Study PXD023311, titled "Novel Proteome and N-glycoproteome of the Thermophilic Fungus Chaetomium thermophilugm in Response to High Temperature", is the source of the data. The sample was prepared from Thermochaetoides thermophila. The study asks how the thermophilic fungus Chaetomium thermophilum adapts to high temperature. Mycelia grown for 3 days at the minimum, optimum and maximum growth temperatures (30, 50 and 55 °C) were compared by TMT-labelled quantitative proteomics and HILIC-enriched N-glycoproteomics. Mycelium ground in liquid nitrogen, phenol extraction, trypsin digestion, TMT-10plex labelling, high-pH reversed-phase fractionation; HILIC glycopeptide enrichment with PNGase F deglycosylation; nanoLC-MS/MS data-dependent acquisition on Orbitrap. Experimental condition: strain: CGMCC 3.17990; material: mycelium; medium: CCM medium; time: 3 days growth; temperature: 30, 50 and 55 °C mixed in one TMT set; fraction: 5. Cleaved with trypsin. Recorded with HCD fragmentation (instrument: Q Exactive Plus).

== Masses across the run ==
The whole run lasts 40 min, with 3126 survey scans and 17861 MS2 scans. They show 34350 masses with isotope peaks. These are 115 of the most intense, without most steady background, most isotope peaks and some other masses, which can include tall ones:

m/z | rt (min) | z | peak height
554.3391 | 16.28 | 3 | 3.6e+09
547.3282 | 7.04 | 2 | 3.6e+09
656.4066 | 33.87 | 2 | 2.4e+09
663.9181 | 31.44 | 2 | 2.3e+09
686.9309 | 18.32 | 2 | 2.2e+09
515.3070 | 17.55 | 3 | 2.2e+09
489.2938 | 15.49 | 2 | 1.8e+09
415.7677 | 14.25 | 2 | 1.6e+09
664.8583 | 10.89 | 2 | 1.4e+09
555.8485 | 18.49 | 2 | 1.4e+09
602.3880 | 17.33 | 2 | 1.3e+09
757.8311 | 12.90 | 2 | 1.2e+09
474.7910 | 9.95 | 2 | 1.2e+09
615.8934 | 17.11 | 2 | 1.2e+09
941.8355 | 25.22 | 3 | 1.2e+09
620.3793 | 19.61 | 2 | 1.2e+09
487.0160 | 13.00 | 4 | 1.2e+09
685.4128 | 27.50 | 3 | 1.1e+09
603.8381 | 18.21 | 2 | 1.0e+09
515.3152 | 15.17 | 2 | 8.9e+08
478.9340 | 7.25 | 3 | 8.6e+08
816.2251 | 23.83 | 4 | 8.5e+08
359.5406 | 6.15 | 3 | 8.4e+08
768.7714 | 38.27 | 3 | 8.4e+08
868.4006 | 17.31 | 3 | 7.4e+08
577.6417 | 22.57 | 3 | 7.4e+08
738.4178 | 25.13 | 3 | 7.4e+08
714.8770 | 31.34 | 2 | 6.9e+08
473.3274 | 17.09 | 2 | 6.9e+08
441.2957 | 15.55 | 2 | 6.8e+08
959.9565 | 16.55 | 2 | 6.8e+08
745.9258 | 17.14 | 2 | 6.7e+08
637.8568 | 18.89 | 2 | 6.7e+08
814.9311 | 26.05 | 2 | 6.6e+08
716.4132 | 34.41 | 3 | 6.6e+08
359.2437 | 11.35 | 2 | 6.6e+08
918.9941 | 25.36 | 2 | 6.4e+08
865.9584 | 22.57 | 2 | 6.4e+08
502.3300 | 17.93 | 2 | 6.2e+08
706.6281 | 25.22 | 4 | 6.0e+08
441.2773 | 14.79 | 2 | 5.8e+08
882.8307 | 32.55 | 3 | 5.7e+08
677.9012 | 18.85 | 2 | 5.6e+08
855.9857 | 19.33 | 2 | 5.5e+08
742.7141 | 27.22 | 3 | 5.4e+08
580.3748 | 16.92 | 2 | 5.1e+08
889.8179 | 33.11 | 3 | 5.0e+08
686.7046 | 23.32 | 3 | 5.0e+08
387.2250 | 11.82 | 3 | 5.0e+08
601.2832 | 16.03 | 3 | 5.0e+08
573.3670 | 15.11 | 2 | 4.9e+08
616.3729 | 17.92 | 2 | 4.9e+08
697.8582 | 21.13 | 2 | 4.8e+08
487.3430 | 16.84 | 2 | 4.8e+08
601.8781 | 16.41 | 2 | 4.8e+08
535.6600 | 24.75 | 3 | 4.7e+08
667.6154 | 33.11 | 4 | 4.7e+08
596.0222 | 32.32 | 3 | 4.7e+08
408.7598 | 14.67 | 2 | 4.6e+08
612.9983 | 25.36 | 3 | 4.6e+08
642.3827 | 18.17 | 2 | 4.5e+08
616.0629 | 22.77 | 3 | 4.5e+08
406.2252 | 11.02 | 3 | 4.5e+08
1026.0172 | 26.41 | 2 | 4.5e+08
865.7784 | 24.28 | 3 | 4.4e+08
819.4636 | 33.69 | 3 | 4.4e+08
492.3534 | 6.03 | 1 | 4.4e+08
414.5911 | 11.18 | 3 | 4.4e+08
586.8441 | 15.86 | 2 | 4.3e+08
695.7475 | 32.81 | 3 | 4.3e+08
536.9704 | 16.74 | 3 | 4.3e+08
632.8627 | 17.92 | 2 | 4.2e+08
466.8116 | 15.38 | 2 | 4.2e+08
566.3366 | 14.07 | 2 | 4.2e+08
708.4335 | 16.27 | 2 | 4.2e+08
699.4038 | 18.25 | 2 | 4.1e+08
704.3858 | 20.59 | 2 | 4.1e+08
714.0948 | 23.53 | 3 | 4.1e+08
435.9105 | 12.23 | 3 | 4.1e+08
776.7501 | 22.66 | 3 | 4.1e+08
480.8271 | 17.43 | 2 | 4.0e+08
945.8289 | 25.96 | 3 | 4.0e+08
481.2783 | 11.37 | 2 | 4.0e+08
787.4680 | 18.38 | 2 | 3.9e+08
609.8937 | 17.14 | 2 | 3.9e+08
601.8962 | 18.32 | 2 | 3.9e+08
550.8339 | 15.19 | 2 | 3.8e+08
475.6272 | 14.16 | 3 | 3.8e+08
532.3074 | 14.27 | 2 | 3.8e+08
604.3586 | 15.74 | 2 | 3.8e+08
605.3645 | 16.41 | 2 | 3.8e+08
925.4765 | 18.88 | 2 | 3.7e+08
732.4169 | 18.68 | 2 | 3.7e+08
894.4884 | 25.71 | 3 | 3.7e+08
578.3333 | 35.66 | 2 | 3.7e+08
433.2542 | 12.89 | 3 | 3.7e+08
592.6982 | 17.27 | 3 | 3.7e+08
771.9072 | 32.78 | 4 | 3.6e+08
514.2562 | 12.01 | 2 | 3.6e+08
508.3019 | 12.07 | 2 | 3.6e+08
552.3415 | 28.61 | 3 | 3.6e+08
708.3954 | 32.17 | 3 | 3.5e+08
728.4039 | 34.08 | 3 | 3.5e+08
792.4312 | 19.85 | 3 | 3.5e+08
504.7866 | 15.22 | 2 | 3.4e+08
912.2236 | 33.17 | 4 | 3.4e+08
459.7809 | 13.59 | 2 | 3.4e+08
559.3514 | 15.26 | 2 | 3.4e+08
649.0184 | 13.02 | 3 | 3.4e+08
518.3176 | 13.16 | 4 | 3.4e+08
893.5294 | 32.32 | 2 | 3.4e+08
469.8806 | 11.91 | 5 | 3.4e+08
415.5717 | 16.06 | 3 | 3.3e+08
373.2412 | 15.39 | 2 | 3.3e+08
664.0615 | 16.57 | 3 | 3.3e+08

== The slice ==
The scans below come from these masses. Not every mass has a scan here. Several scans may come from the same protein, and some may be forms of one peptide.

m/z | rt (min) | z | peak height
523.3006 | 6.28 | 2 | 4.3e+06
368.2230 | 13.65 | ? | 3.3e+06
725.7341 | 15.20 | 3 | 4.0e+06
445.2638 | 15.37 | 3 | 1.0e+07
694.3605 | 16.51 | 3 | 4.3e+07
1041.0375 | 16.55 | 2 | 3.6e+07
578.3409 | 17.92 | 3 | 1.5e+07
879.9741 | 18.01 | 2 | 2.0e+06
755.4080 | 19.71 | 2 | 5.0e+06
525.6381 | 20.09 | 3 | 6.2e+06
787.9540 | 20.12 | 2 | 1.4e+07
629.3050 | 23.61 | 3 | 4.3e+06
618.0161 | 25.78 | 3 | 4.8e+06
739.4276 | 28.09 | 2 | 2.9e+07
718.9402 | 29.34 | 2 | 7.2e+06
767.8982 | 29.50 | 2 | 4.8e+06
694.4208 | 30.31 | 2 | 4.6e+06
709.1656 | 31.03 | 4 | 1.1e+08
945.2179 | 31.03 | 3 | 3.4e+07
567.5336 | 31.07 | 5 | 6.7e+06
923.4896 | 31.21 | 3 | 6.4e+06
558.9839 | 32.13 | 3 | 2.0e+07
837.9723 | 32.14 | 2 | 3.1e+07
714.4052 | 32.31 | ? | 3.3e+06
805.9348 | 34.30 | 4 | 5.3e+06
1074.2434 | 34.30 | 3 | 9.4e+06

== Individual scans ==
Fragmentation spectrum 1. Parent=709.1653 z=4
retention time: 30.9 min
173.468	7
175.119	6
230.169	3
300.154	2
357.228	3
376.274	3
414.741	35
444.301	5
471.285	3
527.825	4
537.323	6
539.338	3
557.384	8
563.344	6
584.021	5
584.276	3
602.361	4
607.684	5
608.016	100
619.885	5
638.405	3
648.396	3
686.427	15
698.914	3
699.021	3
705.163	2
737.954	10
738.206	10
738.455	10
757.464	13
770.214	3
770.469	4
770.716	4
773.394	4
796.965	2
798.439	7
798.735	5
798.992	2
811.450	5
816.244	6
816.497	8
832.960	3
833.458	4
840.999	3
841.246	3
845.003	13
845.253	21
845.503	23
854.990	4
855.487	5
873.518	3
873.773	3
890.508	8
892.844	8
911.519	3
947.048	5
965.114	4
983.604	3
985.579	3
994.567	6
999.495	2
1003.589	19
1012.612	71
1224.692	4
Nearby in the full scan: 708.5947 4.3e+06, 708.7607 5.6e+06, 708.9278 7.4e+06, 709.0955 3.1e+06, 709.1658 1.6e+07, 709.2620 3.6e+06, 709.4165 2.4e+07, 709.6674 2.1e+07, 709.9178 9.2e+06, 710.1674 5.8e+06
Matches:
  [TMT6plex]-VLRDDILALGASRPDPTVISQVIR | 0.90
Assignments: 608.02 [b15³⁺]; 1012.61 [y9]; 414.74 [b5²⁺]; 845.50 [b14-H2O²⁺ iso1]; 1003.59 [y19²⁺]; 845.00 [b14-H2O²⁺]; 890.51 [y17²⁺]; 798.44 [y15²⁺]; 175.12 [y1]; 537.32 [b13³⁺]; 563.34 [b8²⁺]; 855.49 [y16²⁺ iso1]; 811.45 [b5-NH3]; 947.05 [y18²⁺]; 619.89 [b9²⁺]; 1224.69 [y11]; 854.99 [y16²⁺]; 602.36 [y5]; 527.83 [b7²⁺]; 230.17 [tag ion]; 911.52 [b15²⁺]; 648.40 [b10²⁺]; 471.29 [b6²⁺]; 357.23 [b4²⁺]; 796.97 [b13-NH3²⁺]

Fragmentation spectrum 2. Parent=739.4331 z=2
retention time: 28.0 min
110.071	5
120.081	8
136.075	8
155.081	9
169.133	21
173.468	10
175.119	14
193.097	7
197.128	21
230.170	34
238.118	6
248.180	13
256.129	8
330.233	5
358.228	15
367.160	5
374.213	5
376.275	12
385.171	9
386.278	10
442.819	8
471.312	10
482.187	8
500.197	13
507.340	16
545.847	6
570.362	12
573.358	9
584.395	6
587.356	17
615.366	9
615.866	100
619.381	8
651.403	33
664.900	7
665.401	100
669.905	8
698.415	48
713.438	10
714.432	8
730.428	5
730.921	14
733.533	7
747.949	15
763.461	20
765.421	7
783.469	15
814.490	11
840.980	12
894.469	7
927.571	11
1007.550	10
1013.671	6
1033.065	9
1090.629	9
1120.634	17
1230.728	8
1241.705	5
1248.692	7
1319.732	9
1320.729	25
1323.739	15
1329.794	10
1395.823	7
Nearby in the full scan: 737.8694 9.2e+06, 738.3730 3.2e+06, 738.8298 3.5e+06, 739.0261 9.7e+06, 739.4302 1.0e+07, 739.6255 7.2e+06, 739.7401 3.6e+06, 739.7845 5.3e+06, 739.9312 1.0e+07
Matches:
  [TMT6plex]-QLLETLYVNR | 0.99
Assignments: 230.17 [tag ion]; 1120.63 [y9]; 358.23 [b1]; 175.12 [y1]; 730.92 [precursor-NH3²⁺]; 927.57 [b6]; 814.49 [b5]; 713.44 [b4]; 1007.55 [y8]; 471.31 [b2]; 1090.63 [b7]; 136.08 [Imm-Y]; 765.42 [y6]; 894.47 [y7]; 584.40 [b3]; 374.21 [y6-H2O²⁺]; 730.43 [precursor-H2O²⁺]; 330.23 [a1]

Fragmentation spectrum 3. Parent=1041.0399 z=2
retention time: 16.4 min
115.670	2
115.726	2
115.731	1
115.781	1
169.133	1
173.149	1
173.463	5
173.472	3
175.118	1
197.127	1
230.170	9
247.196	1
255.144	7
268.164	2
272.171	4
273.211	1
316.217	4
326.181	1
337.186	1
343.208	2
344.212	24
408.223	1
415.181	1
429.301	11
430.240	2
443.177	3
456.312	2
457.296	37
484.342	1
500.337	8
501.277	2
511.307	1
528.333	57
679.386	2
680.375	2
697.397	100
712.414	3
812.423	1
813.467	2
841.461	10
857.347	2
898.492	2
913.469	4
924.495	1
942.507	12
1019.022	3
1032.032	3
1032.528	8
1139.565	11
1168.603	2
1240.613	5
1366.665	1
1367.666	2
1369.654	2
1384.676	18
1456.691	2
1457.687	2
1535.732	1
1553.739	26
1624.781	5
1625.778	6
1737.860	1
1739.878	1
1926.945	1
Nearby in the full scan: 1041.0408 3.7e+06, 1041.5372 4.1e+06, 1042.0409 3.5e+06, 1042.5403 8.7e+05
Matches:
  [TMT6plex]-NLAPSETPETDPVASAPR | 0.99
Assignments: 697.40 [y7]; 528.33 [b3]; 457.30 [b2]; 1553.74 [y15]; 344.21 [b1]; 1384.68 [b11]; 942.51 [b7]; 429.30 [a2]; 1139.57 [y11]; 841.46 [b6]; 230.17 [tag ion]; 1032.53 [precursor-NH3²⁺]; 500.34 [a3]; 255.14 [y2-NH3]; 1625.78 [y16 iso1]; 1240.61 [y12]; 1624.78 [y16]; 272.17 [y2]; 913.47 [y9]; 316.22 [a1]; 1032.03 [precursor-H2O²⁺]; 443.18 [internal PETD]; 712.41 [b5]; 813.47 [a6]; 430.24 [y4]; 343.21 [y3]; 679.39 [y7-H2O]; 680.38 [y7-NH3]; 1367.67 [b11-H2O iso1]; 501.28 [y5]; 1369.65 [y13]; 268.16 [internal PVA]; 1168.60 [b9]; 1457.69 [y14 iso1]; 1456.69 [y14]; 415.18 [internal PSET]; 197.13 [internal PV]; 175.12 [y1]; 1366.67 [b11-H2O]; 169.13 [internal PV-CO]; 1737.86 [y17]; 511.31 [b3-NH3]; 1535.73 [y15-H2O]; 326.18 [y3-NH3]; 812.42 [y8]; 924.50 [b7-H2O]

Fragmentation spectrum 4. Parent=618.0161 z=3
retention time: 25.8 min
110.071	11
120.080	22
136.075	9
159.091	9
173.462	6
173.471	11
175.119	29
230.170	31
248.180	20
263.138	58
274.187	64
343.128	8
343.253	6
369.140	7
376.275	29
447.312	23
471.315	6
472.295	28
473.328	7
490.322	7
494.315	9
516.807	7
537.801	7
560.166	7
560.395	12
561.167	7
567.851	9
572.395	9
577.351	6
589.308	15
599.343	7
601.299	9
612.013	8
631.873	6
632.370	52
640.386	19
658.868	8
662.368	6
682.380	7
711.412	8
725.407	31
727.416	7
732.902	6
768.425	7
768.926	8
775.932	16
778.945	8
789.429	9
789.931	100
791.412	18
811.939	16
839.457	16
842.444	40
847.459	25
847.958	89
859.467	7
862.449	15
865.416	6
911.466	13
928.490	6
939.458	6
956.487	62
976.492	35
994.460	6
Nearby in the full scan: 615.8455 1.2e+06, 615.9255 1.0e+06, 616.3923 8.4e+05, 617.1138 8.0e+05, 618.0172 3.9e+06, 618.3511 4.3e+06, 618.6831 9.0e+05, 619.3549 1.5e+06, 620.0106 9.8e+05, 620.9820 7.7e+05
Matches:
  [TMT6plex]-SALK[TMT6plex]EFEWEVR | 0.99
Assignments: 789.93 [b9²⁺]; 274.19 [y2]; 632.37 [b7²⁺]; 230.17 [tag ion]; 725.41 [b8²⁺]; 175.12 [y1]; 120.08 [Imm-F]; 839.46 [b10²⁺]; 589.31 [y4]; 159.09 [Imm-W]; 494.32 [b5²⁺]; 567.85 [b6²⁺]; 612.01 [precursor-H2O³⁺]; 768.93 [y10²⁺ iso1]; 473.33 [a3]; 768.43 [y10²⁺]; 732.90 [y9²⁺]; 994.46 [y7]; 865.42 [y6]

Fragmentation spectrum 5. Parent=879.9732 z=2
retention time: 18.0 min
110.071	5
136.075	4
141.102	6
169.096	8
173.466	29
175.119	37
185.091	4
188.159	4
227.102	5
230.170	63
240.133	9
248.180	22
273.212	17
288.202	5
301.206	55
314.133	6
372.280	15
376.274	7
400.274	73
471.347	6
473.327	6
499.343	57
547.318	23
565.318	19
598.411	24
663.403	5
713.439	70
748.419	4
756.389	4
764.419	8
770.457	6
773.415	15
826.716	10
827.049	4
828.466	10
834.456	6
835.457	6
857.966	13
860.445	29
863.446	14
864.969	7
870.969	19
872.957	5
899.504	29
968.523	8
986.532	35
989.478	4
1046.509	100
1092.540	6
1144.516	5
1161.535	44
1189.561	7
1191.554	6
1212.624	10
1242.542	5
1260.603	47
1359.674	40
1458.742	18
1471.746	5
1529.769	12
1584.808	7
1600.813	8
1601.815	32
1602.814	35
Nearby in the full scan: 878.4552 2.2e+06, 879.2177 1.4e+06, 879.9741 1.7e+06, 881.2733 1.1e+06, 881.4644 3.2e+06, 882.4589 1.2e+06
Matches:
  [TMT6plex]-AVVVN[Deamidated]GESPESATLR | 0.99
Assignments: 1046.51 [y10]; 400.27 [b2]; 713.44 [b5]; 230.17 [tag ion]; 499.34 [b3]; 301.21 [b1]; 1260.60 [y12]; 1161.54 [y11]; 1359.67 [y13]; 175.12 [y1]; 986.53 [b8]; 899.50 [b7]; 860.45 [y8]; 598.41 [b4]; 547.32 [y5]; 870.97 [precursor-H2O²⁺]; 1458.74 [y14]; 273.21 [a1]; 372.28 [a2]; 773.42 [y7]; 1212.62 [b10]; 968.52 [b8-H2O]; 471.35 [a3]; 770.46 [b6]; 314.13 [internal ESP]; 288.20 [y2]; 227.10 [internal PE]; 1144.52 [y11-NH3]; 1471.75 [b13]; 756.39 [y7-NH3]; 185.09 [internal SP]; 989.48 [y9]

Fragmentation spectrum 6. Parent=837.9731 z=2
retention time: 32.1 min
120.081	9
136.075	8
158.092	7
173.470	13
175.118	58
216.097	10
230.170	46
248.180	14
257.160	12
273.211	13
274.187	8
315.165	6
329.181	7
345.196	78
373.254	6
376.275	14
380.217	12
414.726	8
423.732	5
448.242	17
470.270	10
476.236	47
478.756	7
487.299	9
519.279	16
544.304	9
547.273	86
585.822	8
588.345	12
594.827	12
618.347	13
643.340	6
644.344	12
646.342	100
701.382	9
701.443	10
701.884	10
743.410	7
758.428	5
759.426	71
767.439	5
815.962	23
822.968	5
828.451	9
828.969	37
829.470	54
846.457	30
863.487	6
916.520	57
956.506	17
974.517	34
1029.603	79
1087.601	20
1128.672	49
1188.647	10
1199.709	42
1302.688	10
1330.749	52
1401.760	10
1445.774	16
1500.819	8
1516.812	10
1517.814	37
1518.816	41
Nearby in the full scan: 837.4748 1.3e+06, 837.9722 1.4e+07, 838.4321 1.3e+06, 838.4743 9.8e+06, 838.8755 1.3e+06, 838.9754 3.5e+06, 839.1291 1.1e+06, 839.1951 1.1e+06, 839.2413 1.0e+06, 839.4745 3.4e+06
Matches:
  [TMT6plex]-DMAVLSQLTNVVR | 0.99
Assignments: 646.34 [b4]; 547.27 [b3]; 1029.60 [y9]; 345.20 [b1]; 759.43 [b5]; 175.12 [y1]; 916.52 [y8]; 829.47 [precursor-H2O²⁺ iso1]; 1330.75 [y12]; 1128.67 [y10]; 476.24 [b2]; 230.17 [tag ion]; 1199.71 [y11]; 828.97 [precursor-H2O²⁺]; 974.52 [b7]; 846.46 [b6]; 1087.60 [b8]; 956.51 [b7-H2O]; 448.24 [a2]; 519.28 [a3]; 618.35 [a4]; 257.16 [y2-NH3]; 588.35 [y5]; 1302.69 [b10]; 216.10 [internal SQ]; 1401.76 [b11]; 1188.65 [b9]; 470.27 [y4-NH3]; 828.45 [b6-H2O]; 487.30 [y4]; 1500.82 [b12]; 274.19 [y2]; 329.18 [internal LSQ]; 158.09 [y1-NH3]; 315.17 [internal TNV]; 373.25 [y3]

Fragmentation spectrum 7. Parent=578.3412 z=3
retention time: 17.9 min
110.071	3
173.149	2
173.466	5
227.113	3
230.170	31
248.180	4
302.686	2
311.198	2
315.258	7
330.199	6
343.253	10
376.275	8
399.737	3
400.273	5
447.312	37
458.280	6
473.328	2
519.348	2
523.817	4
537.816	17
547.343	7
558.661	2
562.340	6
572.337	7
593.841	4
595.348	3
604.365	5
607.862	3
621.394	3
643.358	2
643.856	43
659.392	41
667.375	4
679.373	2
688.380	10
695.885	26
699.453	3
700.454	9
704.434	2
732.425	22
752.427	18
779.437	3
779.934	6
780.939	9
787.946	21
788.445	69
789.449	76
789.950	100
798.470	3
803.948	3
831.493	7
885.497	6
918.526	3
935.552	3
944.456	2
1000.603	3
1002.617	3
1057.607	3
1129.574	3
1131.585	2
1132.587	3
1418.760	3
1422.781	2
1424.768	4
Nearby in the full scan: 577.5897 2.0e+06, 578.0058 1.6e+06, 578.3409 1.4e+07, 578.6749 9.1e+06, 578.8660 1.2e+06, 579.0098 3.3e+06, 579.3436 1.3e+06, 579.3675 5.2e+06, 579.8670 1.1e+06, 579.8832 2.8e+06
Matches:
  [TMT6plex]-LGFGQVSRPDAK[TMT6plex] | 0.99
Assignments: 643.86 [b10²⁺]; 659.39 [y4]; 447.31 [y2]; 230.17 [tag ion]; 695.89 [y11²⁺]; 732.43 [b5]; 537.82 [b8²⁺]; 343.25 [b1]; 376.28 [y1]; 572.34 [precursor-H2O³⁺]; 547.34 [b3]; 831.49 [b6]; 315.26 [a1]; 885.50 [y6-NH3]; 562.34 [y3]; 330.20 [y4²⁺]; 400.27 [b2]; 604.37 [b4]; 593.84 [y9²⁺]; 667.38 [y10²⁺]; 1057.61 [b8-NH3]; 798.47 [y5-NH3]; 918.53 [b7]; 399.74 [y5-NH3²⁺]; 519.35 [a3]; 679.37 [b11²⁺]

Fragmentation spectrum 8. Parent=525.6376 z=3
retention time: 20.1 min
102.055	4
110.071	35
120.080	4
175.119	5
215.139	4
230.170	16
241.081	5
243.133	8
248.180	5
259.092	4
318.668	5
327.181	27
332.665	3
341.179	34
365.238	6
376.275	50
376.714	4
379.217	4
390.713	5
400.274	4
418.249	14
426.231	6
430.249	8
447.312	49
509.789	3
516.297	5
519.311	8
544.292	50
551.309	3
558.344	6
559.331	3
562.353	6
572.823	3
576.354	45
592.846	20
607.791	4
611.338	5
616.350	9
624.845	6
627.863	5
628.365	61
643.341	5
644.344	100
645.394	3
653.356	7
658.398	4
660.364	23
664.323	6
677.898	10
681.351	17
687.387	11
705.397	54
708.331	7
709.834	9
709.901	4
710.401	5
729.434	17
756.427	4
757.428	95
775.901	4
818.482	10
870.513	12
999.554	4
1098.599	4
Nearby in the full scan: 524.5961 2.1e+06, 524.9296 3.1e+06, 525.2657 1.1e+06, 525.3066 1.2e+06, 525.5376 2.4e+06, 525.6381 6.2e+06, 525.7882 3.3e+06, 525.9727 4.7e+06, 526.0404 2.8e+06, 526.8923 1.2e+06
Matches:
  [TMT6plex]-STPEIIEEAK[TMT6plex] | 0.99
Assignments: 644.34 [b4]; 757.43 [b5]; 705.40 [y4]; 376.28 [y1]; 447.31 [y2]; 576.35 [y3]; 729.43 [a5]; 230.17 [tag ion]; 418.25 [b2]; 870.51 [b6]; 687.39 [y4-H2O]; 818.48 [y5]; 616.35 [a4]; 243.13 [internal EI]; 558.34 [y3-H2O]; 241.08 [internal EE-H2O]; 215.14 [internal EI-CO]; 999.55 [b7]; 259.09 [internal EE]; 102.06 [Imm-E]; 559.33 [y3-NH3]

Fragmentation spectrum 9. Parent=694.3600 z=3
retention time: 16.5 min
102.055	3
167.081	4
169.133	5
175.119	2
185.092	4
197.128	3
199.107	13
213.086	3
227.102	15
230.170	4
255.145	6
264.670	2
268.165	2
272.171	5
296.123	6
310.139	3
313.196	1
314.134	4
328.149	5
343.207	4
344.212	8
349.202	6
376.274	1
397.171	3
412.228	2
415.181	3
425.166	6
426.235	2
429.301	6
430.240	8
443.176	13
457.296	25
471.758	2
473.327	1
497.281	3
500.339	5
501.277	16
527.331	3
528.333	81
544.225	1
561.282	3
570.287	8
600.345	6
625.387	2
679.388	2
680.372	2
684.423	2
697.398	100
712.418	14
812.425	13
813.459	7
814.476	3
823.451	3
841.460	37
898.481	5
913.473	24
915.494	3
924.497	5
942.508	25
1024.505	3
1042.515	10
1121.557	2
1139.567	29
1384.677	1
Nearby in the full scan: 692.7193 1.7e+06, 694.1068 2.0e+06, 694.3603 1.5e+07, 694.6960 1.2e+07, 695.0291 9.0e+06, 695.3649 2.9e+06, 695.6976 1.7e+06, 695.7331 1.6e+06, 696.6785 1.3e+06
The same neutral mass as scan 3, in a different charge state and at about the same time. The peaks in common include that scan's y2, y3, y4, y5, y7, y8, y9 and y11.
Matches:
  [TMT6plex]-NLAPSETPETDPVASAPR | 0.99
Assignments: 697.40 [y7]; 528.33 [b3]; 841.46 [b6]; 1139.57 [y11]; 942.51 [b7]; 457.30 [b2]; 913.47 [y9]; 501.28 [y5]; 227.10 [internal PE]; 712.42 [b5]; 443.18 [internal PETD]; 812.43 [y8]; 199.11 [internal TP]; 1042.52 [y10]; 344.21 [b1]; 570.29 [y11²⁺]; 430.24 [y4]; 600.35 [y6]; 429.30 [a2]; 296.12 [internal PSE-H2O]; 349.20 [y7²⁺]; 255.15 [y2-NH3]; 328.15 [internal ETP]; 924.50 [b7-H2O]; 272.17 [y2]; 169.13 [internal PV-CO]; 500.34 [a3]; 230.17 [tag ion]; 167.08 [internal PS-H2O]; 314.13 [internal PSE]; 185.09 [internal PS]; 343.21 [y3]; 561.28 [y11-H2O²⁺]; 310.14 [internal ETP-H2O]; 823.45 [b6-H2O]; 102.06 [Imm-E]; 1024.51 [y10-H2O]; 197.13 [internal PV]; 213.09 [internal DP]; 415.18 [internal PSET]; 680.37 [y7-NH3]; 175.12 [y1]; 1121.56 [y11-H2O]; 625.39 [b4]; 684.42 [a5]; 679.39 [y7-H2O]; 268.17 [internal PVA]; 412.23 [y4-H2O]; 426.24 [internal PVASA]; 1384.68 [b11]

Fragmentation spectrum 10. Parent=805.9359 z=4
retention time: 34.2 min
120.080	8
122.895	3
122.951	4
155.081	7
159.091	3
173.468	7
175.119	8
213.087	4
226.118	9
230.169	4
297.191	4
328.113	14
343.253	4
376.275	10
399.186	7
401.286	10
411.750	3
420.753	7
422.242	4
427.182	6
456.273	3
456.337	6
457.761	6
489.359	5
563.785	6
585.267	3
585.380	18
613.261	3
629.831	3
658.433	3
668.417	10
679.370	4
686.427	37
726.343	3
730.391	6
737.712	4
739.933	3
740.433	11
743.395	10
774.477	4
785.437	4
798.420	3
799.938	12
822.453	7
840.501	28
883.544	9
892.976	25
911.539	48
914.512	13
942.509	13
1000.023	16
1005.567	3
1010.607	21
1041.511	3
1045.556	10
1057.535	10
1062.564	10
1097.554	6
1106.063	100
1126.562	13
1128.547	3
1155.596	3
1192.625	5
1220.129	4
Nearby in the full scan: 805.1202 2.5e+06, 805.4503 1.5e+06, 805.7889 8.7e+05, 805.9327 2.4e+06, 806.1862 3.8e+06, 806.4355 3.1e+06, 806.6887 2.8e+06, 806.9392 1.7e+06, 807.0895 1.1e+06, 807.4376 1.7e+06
Matches:
  [TMT6plex]-LIETPGAVPDDVWLQVLSPC[Carbamidomethyl]REDLIR | 0.99
Assignments: 1106.06 [y18²⁺]; 911.54 [b7]; 686.43 [b4]; 840.50 [b6]; 892.98 [y14²⁺]; 1010.61 [b8]; 585.38 [b3]; 1000.02 [y16²⁺]; 328.11 [internal PDD]; 942.51 [y15²⁺]; 799.94 [y13²⁺]; 401.29 [y3]; 1057.54 [y17²⁺]; 668.42 [b4-H2O]; 743.40 [y12²⁺]; 226.12 [internal PGA]; 883.54 [a7]; 175.12 [y1]; 155.08 [internal PG]; 456.34 [b2]; 1097.55 [y18-NH3²⁺]; 427.18 [internal VPDD]; 213.09 [internal PD]; 737.71 [y18³⁺]; 422.24 [internal PGAVP]; 343.25 [b1]; 230.17 [tag ion]; 679.37 [y11²⁺]; 1155.60 [y19²⁺]; 1128.55 [y9-NH3]; 613.26 [internal PDDVW]; 726.34 [internal PDDVWL]; 629.83 [y10²⁺]; 658.43 [a4]; 159.09 [Imm-W]; 1041.51 [y8-NH3]

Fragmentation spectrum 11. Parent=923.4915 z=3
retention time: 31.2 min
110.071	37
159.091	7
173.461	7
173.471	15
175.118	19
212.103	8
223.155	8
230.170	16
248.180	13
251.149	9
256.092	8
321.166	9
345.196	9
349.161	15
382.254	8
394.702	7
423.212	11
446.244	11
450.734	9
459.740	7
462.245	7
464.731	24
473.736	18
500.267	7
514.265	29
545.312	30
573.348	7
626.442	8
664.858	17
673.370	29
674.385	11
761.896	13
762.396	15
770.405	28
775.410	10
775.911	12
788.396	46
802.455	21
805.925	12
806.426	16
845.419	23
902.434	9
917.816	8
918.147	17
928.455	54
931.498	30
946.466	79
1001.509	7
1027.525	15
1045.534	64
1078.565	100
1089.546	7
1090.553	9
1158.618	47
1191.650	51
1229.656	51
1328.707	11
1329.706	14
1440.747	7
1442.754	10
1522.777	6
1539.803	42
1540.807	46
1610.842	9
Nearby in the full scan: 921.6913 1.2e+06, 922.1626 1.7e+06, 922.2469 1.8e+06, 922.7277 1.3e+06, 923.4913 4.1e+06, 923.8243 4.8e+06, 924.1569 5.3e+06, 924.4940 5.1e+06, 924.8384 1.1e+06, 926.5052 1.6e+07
Matches:
  [TMT6plex]-DTVQDGTVLAPNHLFEQTWVLR | 0.99
Assignments: 1078.57 [y8]; 946.47 [b7]; 1045.53 [b8]; 928.46 [b7-H2O]; 1229.66 [b10]; 1191.65 [y9]; 1158.62 [b9]; 1540.81 [y12 iso1]; 788.40 [b5]; 1539.80 [y12]; 110.07 [Imm-H]; 931.50 [y7]; 545.31 [b3]; 673.37 [b4]; 770.41 [y12²⁺]; 845.42 [b6]; 802.46 [y6]; 175.12 [y1]; 918.15 [precursor-NH3³⁺ iso1]; 664.86 [y10²⁺]; 806.43 [y13²⁺ iso1]; 230.17 [tag ion]; 349.16 [internal PNH]; 1027.53 [b8-H2O]; 762.40 [y12-NH3²⁺ iso1]; 1329.71 [y10 iso1]; 761.90 [y12-NH3²⁺]; 805.93 [y13²⁺]; 1328.71 [y10]; 446.24 [b2]; 1442.75 [y11]; 345.20 [b1]; 251.15 [internal HL]; 1610.84 [y13]; 212.10 [internal PN]; 917.82 [precursor-NH3³⁺]; 223.16 [internal HL-CO]; 462.25 [internal PNHL]; 573.35 [y4]; 159.09 [Imm-W]; 1089.55 [b18-H2O²⁺]; 1440.75 [b12]; 1522.78 [y12-NH3]

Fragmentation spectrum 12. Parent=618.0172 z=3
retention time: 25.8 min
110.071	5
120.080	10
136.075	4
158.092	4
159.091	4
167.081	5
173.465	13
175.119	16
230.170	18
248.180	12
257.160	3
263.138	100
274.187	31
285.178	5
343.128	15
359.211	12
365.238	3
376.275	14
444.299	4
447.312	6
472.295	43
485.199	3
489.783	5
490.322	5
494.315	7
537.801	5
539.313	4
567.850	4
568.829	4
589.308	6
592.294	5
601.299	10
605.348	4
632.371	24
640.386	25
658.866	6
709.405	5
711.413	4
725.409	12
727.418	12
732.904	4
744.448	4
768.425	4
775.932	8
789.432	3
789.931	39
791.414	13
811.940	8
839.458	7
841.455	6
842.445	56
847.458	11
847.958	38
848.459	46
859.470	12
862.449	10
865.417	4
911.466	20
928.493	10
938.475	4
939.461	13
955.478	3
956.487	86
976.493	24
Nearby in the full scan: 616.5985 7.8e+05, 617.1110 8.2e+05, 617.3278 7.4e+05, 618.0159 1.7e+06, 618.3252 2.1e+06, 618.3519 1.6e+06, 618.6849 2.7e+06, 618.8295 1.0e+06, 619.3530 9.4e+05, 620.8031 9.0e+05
The same precursor as scan 4 and at about the same time. Recurring here: that scan's b9²⁺, b10²⁺, y1, y2, y4, y6, y9²⁺ and y10²⁺.
Matches:
  [TMT6plex]-SALK[TMT6plex]EFEWEVR | 0.99
Assignments: 789.93 [b9²⁺]; 274.19 [y2]; 632.37 [b7²⁺]; 230.17 [tag ion]; 175.12 [y1]; 725.41 [b8²⁺]; 120.08 [Imm-F]; 839.46 [b10²⁺]; 494.32 [b5²⁺]; 589.31 [y4]; 159.09 [Imm-W]; 567.85 [b6²⁺]; 865.42 [y6]; 732.90 [y9²⁺]; 768.43 [y10²⁺]; 158.09 [y1-NH3]; 257.16 [y2-NH3]

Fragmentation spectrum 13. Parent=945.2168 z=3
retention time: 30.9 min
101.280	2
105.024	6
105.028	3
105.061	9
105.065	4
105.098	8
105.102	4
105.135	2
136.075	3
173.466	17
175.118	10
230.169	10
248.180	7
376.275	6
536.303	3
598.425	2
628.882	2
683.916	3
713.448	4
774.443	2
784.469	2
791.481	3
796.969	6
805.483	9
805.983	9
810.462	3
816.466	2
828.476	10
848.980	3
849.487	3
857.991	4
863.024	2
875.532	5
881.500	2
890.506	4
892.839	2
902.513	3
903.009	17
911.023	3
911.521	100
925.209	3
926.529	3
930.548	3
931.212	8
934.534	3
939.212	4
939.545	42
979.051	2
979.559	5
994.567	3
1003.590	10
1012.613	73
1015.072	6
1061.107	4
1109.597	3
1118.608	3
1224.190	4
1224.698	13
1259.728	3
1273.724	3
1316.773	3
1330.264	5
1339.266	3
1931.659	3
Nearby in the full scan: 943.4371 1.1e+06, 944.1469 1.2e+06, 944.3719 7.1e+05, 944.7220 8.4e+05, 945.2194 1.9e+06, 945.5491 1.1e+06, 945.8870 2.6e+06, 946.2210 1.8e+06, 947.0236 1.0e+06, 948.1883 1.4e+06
The same neutral mass as scan 1, in a different charge state and at about the same time. Shared peaks include scan 1's b15²⁺, y1, y9, y11, y17²⁺ and y19²⁺.
Matches:
  [TMT6plex]-VLRDDILALGASRPDPTVISQVIR | 0.90
Assignments: 911.52 [b15²⁺]; 1012.61 [y9]; 939.55 [precursor-NH3³⁺]; 903.01 [b15-NH3²⁺]; 1224.70 [y11]; 230.17 [tag ion]; 828.48 [b5]; 1003.59 [y19²⁺]; 175.12 [y1]; 805.98 [b13²⁺ iso1]; 805.48 [b13²⁺]; 796.97 [b13-NH3²⁺]; 1330.26 [b23²⁺]; 939.21 [precursor-H2O³⁺]; 890.51 [y17²⁺]; 1224.19 [b21²⁺]; 1061.11 [y20²⁺]; 713.45 [b4]; 1273.72 [b22²⁺]; 683.92 [b11²⁺]; 1118.61 [y21²⁺]; 902.51 [b15-H2O²⁺]; 810.46 [b5-H2O]; 598.43 [b3]; 881.50 [y17-H2O²⁺]

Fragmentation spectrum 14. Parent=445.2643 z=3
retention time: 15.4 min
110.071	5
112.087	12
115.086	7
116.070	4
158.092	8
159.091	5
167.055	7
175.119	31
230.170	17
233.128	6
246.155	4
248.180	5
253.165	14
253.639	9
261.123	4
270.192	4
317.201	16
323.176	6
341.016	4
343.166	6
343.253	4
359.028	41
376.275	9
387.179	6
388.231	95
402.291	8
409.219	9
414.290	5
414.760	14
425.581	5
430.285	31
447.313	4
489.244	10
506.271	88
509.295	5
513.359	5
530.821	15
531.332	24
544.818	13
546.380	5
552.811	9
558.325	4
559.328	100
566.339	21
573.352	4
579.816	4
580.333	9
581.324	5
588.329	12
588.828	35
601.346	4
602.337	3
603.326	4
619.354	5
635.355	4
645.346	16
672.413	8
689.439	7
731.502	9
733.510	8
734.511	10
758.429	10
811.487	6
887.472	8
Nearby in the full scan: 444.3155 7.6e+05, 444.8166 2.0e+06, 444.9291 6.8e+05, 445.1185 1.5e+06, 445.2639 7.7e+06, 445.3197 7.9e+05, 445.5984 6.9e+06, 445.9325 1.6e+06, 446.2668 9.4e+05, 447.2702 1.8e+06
Matches:
  [TMT6plex]-SLEIRPYAR | 0.99
Assignments: 559.33 [b3]; 388.23 [y6²⁺]; 506.27 [y4]; 430.29 [b2]; 175.12 [y1]; 531.33 [a3]; 230.17 [tag ion]; 317.20 [b1]; 645.35 [y5-NH3]; 414.76 [b5²⁺]; 544.82 [b7²⁺]; 112.09 [Imm-R-NH3]; 758.43 [y6-NH3]; 489.24 [y4-NH3]; 253.64 [y4²⁺]; 409.22 [y3]; 580.33 [b8²⁺]; 672.41 [b4]; 158.09 [y1-NH3]; 887.47 [y7-NH3]; 402.29 [a2]; 323.18 [y5-NH3²⁺]; 233.13 [internal PY-CO]; 811.49 [b5-NH3]; 509.30 [y8²⁺]; 270.19 [internal IR]; 246.16 [y2]; 261.12 [internal PY]

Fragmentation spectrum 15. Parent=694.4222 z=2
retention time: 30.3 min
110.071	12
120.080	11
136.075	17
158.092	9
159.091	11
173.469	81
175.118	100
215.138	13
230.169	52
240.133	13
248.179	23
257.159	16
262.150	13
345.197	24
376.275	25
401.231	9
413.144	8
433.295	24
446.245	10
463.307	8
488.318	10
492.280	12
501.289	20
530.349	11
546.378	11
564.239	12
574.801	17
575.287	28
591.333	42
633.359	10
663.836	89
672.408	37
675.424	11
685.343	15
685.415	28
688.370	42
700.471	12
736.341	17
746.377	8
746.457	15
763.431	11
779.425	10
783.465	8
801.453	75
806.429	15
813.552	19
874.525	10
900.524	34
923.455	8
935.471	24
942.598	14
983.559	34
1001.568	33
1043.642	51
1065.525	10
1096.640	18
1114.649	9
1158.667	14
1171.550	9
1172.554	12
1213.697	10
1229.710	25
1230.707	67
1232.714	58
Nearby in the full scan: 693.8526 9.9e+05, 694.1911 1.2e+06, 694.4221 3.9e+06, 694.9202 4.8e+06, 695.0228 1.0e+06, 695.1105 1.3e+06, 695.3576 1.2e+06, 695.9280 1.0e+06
Matches:
  [TMT6plex]-DTELLVTLVR | 0.99
Assignments: 175.12 [y1]; 801.45 [b5]; 230.17 [tag ion]; 1043.64 [y9]; 688.37 [b4]; 900.52 [b6]; 983.56 [b7-H2O]; 1001.57 [b7]; 685.42 [precursor-H2O²⁺]; 575.29 [b3]; 345.20 [b1]; 813.55 [y7]; 1096.64 [b8-H2O]; 257.16 [y2-NH3]; 942.60 [y8]; 700.47 [y6]; 446.25 [b2]; 488.32 [y4]; 1114.65 [b8]; 158.09 [y1-NH3]

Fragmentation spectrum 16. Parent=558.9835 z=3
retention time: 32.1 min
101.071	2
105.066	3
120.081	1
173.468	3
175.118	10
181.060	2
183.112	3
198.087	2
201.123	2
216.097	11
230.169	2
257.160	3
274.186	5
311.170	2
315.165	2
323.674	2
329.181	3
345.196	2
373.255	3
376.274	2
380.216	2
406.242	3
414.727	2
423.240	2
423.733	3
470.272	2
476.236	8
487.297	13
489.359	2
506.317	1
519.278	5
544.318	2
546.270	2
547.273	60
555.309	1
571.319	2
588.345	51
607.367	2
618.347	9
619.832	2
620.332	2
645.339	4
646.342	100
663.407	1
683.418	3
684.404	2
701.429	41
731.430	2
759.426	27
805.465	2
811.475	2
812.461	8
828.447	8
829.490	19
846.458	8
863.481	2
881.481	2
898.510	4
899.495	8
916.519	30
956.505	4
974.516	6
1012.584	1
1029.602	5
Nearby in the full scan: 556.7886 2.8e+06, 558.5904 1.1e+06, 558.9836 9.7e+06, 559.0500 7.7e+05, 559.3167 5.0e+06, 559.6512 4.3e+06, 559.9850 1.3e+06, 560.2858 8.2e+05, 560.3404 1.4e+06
Same neutral mass as scan 6, in a different charge state and at about the same time. The peaks in common include that scan's b7, y1, y2, y3, y4, y5, y8 and y9.
Matches:
  [TMT6plex]-DMAVLSQLTNVVR | 0.99
Assignments: 646.34 [b4]; 547.27 [b3]; 588.35 [y5]; 701.43 [y6]; 916.52 [y8]; 759.43 [b5]; 829.49 [y7]; 487.30 [y4]; 216.10 [internal SQ]; 175.12 [y1]; 618.35 [a4]; 828.45 [b6-H2O]; 476.24 [b2]; 812.46 [y7-NH3]; 899.50 [y8-NH3]; 846.46 [b6]; 974.52 [b7]; 274.19 [y2]; 1029.60 [y9]; 519.28 [a3]; 956.51 [b7-H2O]; 898.51 [y8-H2O]; 373.26 [y3]; 406.24 [y7-H2O²⁺]; 329.18 [internal LSQ]; 257.16 [y2-NH3]; 683.42 [y6-H2O]; 183.11 [internal LS-H2O]; 345.20 [b1]; 201.12 [internal LS]; 311.17 [internal LSQ-H2O]; 811.48 [y7-H2O]; 315.17 [internal TNV]; 470.27 [y4-NH3]; 731.43 [a5]; 230.17 [tag ion]; 571.32 [y5-NH3]; 684.40 [y6-NH3]; 101.07 [Imm-Q]; 198.09 [internal SQ-H2O]; 1012.58 [y9-NH3]

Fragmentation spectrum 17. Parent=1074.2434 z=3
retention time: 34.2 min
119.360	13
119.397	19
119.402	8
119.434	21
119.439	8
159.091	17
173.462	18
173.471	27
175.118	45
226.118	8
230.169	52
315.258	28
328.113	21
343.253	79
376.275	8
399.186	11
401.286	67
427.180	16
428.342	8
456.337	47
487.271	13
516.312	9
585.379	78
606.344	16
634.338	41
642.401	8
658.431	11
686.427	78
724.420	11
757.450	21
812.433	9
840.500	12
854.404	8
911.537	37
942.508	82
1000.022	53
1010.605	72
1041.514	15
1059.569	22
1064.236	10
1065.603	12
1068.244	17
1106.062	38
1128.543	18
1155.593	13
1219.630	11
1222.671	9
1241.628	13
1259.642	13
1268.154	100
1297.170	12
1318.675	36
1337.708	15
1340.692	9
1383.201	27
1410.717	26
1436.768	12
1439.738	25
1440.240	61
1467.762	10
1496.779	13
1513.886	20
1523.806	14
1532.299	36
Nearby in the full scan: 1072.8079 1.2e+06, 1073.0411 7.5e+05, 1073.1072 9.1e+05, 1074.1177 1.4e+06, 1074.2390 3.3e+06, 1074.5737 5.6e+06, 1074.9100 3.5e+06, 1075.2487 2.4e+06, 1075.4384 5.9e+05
Same neutral mass as scan 10, in a different charge state and at about the same time. Shared peaks include that scan's b7, b8, y1, y3, y15²⁺, y16²⁺, y18²⁺ and y19²⁺.
Matches:
  [TMT6plex]-LIETPGAVPDDVWLQVLSPC[Carbamidomethyl]REDLIR | 0.99
Assignments: 1268.15 [y22²⁺]; 942.51 [y15²⁺]; 343.25 [b1]; 686.43 [b4]; 585.38 [b3]; 1010.61 [b8]; 401.29 [y3]; 1440.24 [y25²⁺ iso1]; 1000.02 [y16²⁺]; 230.17 [tag ion]; 456.34 [b2]; 175.12 [y1]; 1106.06 [y18²⁺]; 911.54 [b7]; 1318.68 [y23²⁺]; 315.26 [a1]; 1383.20 [y24²⁺]; 1410.72 [b23²⁺]; 1439.74 [y25²⁺]; 328.11 [internal PDD]; 1128.54 [y9-NH3]; 1068.24 [precursor-H2O³⁺]; 159.09 [Imm-W]; 427.18 [internal VPDD]; 1041.51 [y8-NH3]; 1337.71 [b11]; 1523.81 [b25²⁺]; 1155.59 [y19²⁺]; 1241.63 [y10-NH3]; 1259.64 [y22-NH3²⁺]; 840.50 [b6]; 1436.77 [b12]; 1219.63 [y21²⁺]; 658.43 [a4]; 1467.76 [y12-H2O]; 516.31 [y4]; 1340.69 [y11-NH3]; 428.34 [a2]; 226.12 [internal PGA]
Probably co-isolated: [TMT6plex]-EAGFPPGVVNIISGFGK[TMT6plex]/2 at m/z 1074.11, with 376.28 [y1]; 487.27 [b3]; 634.34 [b4]; 724.42 [y5]; 1513.89 [y13]

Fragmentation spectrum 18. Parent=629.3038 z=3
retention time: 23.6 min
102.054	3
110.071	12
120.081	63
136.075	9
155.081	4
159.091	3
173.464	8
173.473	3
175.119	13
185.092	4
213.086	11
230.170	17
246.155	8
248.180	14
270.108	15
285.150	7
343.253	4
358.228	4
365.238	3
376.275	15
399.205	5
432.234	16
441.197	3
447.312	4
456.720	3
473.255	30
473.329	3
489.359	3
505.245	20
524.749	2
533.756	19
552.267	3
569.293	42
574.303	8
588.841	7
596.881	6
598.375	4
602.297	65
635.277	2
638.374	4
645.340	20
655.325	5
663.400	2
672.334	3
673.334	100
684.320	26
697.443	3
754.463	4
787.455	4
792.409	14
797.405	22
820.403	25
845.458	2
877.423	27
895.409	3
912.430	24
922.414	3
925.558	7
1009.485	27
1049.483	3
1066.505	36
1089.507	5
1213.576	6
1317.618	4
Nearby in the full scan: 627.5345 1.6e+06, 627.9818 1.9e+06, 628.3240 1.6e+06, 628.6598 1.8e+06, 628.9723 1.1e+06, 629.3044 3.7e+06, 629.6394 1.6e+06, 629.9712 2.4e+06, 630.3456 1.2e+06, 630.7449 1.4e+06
Matches:
  [TMT6plex]-GADEAFGPDLDHWAR | 0.99
Assignments: 673.33 [b5]; 602.30 [b4]; 120.08 [Imm-F]; 569.29 [y4]; 1066.51 [y9]; 473.26 [b3]; 877.42 [b7]; 1009.49 [y8]; 684.32 [y5]; 820.40 [b6]; 912.43 [y7]; 797.41 [y6]; 645.34 [a5]; 505.25 [y8²⁺]; 533.76 [y9²⁺]; 230.17 [tag ion]; 432.23 [y3]; 270.11 [internal GPD]; 792.41 [a6]; 175.12 [y1]; 110.07 [Imm-H]; 213.09 [internal PD]; 246.16 [y2]; 574.30 [a4]; 285.15 [y4²⁺]; 1213.58 [y10]; 655.33 [b5-H2O]; 1089.51 [b9]; 399.21 [y6²⁺]; 358.23 [b2]; 185.09 [internal PD-CO]; 1317.62 [b11]; 155.08 [internal GP]; 441.20 [internal PDLD]; 102.05 [Imm-E]; 1049.48 [y9-NH3]; 552.27 [y4-NH3]; 456.72 [y7²⁺]; 159.09 [Imm-W]; 895.41 [y7-NH3]; 524.75 [y9-H2O²⁺]

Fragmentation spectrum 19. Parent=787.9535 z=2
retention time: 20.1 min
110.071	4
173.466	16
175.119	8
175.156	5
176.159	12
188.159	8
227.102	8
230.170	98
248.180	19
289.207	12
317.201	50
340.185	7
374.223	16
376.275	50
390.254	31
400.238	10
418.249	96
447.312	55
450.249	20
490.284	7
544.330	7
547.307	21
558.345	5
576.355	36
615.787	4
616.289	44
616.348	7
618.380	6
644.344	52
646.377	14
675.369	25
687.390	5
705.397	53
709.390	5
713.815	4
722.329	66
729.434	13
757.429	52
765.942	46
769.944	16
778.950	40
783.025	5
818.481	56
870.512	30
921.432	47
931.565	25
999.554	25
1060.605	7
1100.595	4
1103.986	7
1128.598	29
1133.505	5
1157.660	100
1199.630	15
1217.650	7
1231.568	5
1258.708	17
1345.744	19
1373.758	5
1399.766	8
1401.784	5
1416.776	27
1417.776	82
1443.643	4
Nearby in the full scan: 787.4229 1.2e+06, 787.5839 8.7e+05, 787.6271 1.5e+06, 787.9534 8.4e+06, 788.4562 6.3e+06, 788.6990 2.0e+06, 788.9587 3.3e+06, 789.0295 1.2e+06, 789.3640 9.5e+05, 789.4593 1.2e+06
Same neutral mass as scan 8, at another charge and at about the same time. Recurring here: scan 8's b5, b6, b7, y1, y2, y3, y4 and y5.
Matches:
  [TMT6plex]-STPEIIEEAK[TMT6plex] | 0.99
Assignments: 1157.66 [y8]; 230.17 [tag ion]; 418.25 [b2]; 818.48 [y5]; 447.31 [y2]; 705.40 [y4]; 644.34 [b4]; 757.43 [b5]; 317.20 [b1]; 376.28 [y1]; 778.95 [precursor-H2O²⁺]; 576.36 [y3]; 390.25 [a2]; 870.51 [b6]; 1128.60 [b8]; 999.55 [b7]; 931.57 [y6]; 1258.71 [y9]; 1199.63 [b9]; 729.43 [a5]; 289.21 [a1]; 400.24 [b2-H2O]; 227.10 [internal PE]; 616.35 [a4]; 340.19 [internal PEI]; 1060.61 [y7]; 687.39 [y4-H2O]; 558.35 [y3-H2O]; 1100.60 [a8]

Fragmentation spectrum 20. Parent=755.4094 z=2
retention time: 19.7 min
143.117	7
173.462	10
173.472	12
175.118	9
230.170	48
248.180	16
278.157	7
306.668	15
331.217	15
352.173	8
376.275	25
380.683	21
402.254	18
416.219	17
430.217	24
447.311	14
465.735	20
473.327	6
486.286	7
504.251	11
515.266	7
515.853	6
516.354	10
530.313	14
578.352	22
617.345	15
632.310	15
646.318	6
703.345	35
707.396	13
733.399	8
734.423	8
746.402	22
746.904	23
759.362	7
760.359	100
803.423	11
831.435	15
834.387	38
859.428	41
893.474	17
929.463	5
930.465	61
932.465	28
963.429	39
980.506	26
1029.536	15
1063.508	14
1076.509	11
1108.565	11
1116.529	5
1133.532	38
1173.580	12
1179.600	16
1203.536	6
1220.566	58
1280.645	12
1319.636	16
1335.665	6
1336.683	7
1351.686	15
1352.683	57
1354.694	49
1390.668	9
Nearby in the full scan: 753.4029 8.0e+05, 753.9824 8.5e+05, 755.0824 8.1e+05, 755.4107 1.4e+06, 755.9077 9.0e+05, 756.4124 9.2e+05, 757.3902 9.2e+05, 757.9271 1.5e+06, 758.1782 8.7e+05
Matches:
  [TMT6plex]-TAQSWEMAK[TMT6plex] | 0.99
Assignments: 230.17 [tag ion]; 932.47 [b6]; 980.51 [y6]; 376.28 [y1]; 746.90 [precursor-H2O²⁺ iso1]; 746.40 [precursor-H2O²⁺]; 578.35 [y3]; 402.25 [b2]; 893.47 [y5]; 1179.60 [y8]; 331.22 [b1]; 617.35 [b4]; 447.31 [y2]; 1063.51 [b7]; 530.31 [b3]; 707.40 [y4]; 1108.57 [y7]; 803.42 [b5]; 1116.53 [b8-H2O]

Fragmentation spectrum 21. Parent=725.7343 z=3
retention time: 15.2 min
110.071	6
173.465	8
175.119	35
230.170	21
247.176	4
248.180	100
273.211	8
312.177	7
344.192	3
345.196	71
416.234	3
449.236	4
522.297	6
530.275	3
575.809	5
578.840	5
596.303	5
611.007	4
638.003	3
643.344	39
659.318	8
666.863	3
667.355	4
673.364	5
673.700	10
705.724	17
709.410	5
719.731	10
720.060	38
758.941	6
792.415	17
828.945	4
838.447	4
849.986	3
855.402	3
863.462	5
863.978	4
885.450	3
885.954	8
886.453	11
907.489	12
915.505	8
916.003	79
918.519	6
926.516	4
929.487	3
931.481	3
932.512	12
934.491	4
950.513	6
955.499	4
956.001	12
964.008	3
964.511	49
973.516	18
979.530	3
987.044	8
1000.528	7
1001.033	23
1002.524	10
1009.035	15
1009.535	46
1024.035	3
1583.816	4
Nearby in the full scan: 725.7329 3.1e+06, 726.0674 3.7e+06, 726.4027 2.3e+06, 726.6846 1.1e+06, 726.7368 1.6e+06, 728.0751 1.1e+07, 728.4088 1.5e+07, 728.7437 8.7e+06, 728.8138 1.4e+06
Matches: unassigned

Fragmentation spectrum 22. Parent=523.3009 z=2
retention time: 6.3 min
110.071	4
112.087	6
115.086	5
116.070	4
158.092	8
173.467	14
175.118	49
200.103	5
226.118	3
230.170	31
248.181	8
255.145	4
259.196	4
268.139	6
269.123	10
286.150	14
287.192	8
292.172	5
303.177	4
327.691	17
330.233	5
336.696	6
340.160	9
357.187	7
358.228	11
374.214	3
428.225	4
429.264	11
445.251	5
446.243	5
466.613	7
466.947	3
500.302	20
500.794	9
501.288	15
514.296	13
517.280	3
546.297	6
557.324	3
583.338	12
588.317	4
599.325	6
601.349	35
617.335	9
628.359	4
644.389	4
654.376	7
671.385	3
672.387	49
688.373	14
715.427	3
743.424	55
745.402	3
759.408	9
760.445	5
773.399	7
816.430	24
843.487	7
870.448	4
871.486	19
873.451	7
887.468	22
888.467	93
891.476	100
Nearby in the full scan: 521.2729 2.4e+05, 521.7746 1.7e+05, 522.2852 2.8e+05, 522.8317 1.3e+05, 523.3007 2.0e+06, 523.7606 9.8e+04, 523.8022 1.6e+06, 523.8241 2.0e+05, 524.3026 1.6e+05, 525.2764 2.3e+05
Matches:
  [TMT6plex]-GAAATAAQR | 0.99
Assignments: 743.42 [b7]; 672.39 [b6]; 175.12 [y1]; 601.35 [b5]; 230.17 [tag ion]; 500.30 [b4]; 871.49 [b8]; 688.37 [y7]; 286.15 [y2-NH3]; 514.30 [precursor-H2O²⁺]; 583.34 [b5-H2O]; 358.23 [b2]; 429.26 [b3]; 759.41 [y8]; 617.34 [y6]; 287.19 [b1]; 158.09 [y1-NH3]; 357.19 [y3-NH3]; 843.49 [a8]; 654.38 [b6-H2O]; 546.30 [y5]; 112.09 [Imm-R-NH3]; 599.33 [y6-H2O]; 330.23 [a2]; 445.25 [y4]; 200.10 [internal AQ]; 428.23 [y4-NH3]; 303.18 [y2]; 259.20 [a1]; 644.39 [a6]; 715.43 [a7]; 374.21 [y3]

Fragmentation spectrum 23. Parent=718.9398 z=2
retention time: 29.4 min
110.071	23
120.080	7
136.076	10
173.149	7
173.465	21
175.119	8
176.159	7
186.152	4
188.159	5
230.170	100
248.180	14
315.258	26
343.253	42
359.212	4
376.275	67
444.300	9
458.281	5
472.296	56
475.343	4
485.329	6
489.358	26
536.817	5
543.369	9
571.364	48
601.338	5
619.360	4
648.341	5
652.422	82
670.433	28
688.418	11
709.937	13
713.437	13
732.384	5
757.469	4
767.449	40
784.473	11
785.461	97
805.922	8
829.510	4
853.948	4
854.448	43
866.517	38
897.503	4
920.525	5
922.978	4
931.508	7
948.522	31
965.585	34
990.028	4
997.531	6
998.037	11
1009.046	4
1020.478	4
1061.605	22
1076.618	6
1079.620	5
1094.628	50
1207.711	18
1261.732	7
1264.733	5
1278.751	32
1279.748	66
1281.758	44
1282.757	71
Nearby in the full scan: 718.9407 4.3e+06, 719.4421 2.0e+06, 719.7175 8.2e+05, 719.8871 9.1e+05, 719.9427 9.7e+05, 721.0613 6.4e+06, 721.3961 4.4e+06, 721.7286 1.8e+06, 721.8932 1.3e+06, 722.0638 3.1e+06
Matches:
  [TMT6plex]-IEVVDYLK[TMT6plex] | 0.99
Assignments: 230.17 [tag ion]; 785.46 [b5]; 652.42 [y3]; 376.28 [y1]; 472.30 [b2]; 1094.63 [y7]; 571.36 [b3]; 343.25 [b1]; 767.45 [y4]; 866.52 [y5]; 965.59 [y6]; 948.52 [b6]; 670.43 [b4]; 489.36 [y2]; 315.26 [a1]; 1061.61 [b7]; 709.94 [precursor-H2O²⁺]; 136.08 [Imm-Y]; 543.37 [a3]; 444.30 [a2]; 1076.62 [y7-H2O]; 920.53 [a6]; 757.47 [a5]

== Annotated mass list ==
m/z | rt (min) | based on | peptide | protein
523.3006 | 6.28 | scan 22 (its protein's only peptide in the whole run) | [TMT6plex]-GAAATAAQR | Uncharacterized protein (G0S4S8) (rests on one peptide)
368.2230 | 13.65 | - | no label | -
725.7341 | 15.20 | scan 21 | no label | -
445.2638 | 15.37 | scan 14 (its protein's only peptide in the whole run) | [TMT6plex]-SLEIRPYAR | Phosphatase-like protein (G0S7P6) (rests on one peptide)
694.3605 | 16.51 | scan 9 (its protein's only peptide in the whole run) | [TMT6plex]-NLAPSETPETDPVASAPR | Superoxide dismutase (G0SH51) (rests on one peptide)
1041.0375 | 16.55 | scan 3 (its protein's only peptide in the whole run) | [TMT6plex]-NLAPSETPETDPVASAPR | Superoxide dismutase (G0SH51) (rests on one peptide)
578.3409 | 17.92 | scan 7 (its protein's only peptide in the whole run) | [TMT6plex]-LGFGQVSRPDAK[TMT6plex] | ARF GTPase activator-like protein (G0S3T9) (rests on one peptide)
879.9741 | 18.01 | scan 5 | [TMT6plex]-AVVVN[Deamidated]GESPESATLR | Uncharacterized protein (G0RXY4)
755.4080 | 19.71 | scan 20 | [TMT6plex]-TAQSWEMAK[TMT6plex] | Phospholipase C-like protein (G0SC85)
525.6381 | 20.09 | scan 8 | [TMT6plex]-STPEIIEEAK[TMT6plex] | Uncharacterized protein (G0RXY4)
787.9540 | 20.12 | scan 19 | [TMT6plex]-STPEIIEEAK[TMT6plex] | Uncharacterized protein (G0RXY4)
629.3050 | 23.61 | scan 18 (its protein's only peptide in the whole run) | [TMT6plex]-GADEAFGPDLDHWAR | Putative transcriptional regulatory protein (G0SHM7) (rests on one peptide)
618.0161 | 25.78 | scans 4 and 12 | [TMT6plex]-SALK[TMT6plex]EFEWEVR | Phospholipase C-like protein (G0SC85)
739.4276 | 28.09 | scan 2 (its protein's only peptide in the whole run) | [TMT6plex]-QLLETLYVNR | Cns1/TTC4 wheel domain-containing protein (G0S8N2) (rests on one peptide)
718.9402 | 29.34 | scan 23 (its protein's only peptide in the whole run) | [TMT6plex]-IEVVDYLK[TMT6plex] | NmrA-like domain-containing protein (G0S2R5) (rests on one peptide)
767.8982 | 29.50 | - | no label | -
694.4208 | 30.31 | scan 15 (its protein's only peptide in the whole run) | [TMT6plex]-DTELLVTLVR | Uncharacterized protein (G0SE73) (rests on one peptide)
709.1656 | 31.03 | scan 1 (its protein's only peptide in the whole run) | [TMT6plex]-VLRDDILALGASRPDPTVISQVIR | Uncharacterized protein (G0RXT1) (rests on one peptide)
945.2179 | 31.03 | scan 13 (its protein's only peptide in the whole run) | [TMT6plex]-VLRDDILALGASRPDPTVISQVIR | Uncharacterized protein (G0RXT1) (rests on one peptide)
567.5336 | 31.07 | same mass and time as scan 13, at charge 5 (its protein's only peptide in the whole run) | [TMT6plex]-VLRDDILALGASRPDPTVISQVIR | Uncharacterized protein (G0RXT1) (rests on one peptide)
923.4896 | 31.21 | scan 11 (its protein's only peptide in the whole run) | [TMT6plex]-DTVQDGTVLAPNHLFEQTWVLR | Zinc-binding domain-containing protein (G0SE85) (rests on one peptide)
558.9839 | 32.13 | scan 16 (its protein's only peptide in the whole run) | [TMT6plex]-DMAVLSQLTNVVR | glucan endo-1,3-beta-D-glucosidase (G0RZS2) (rests on one peptide)
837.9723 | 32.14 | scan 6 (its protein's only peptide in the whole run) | [TMT6plex]-DMAVLSQLTNVVR | glucan endo-1,3-beta-D-glucosidase (G0RZS2) (rests on one peptide)
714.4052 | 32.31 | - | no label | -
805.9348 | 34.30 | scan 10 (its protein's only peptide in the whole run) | [TMT6plex]-LIETPGAVPDDVWLQVLSPC[Carbamidomethyl]REDLIR | 2-isopropylmalate synthase (G0S142) (rests on one peptide)
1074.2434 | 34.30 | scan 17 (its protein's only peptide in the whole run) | [TMT6plex]-LIETPGAVPDDVWLQVLSPC[Carbamidomethyl]REDLIR | 2-isopropylmalate synthase (G0S142) (rests on one peptide)

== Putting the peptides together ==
- Scans 4, 12 and 20: 2 peptides of Phospholipase C-like protein (CTHT_0056310, G0SC85, Chaetomium thermophilum). These scans cover residues 154-162 and 532-542 of its 557 residues.
- Scans 5, 8 and 19: 2 peptides of Uncharacterized protein (CTHT_0004720, G0RXY4, Chaetomium thermophilum). These scans cover residues 7-21 and 99-108 of its 194 residues.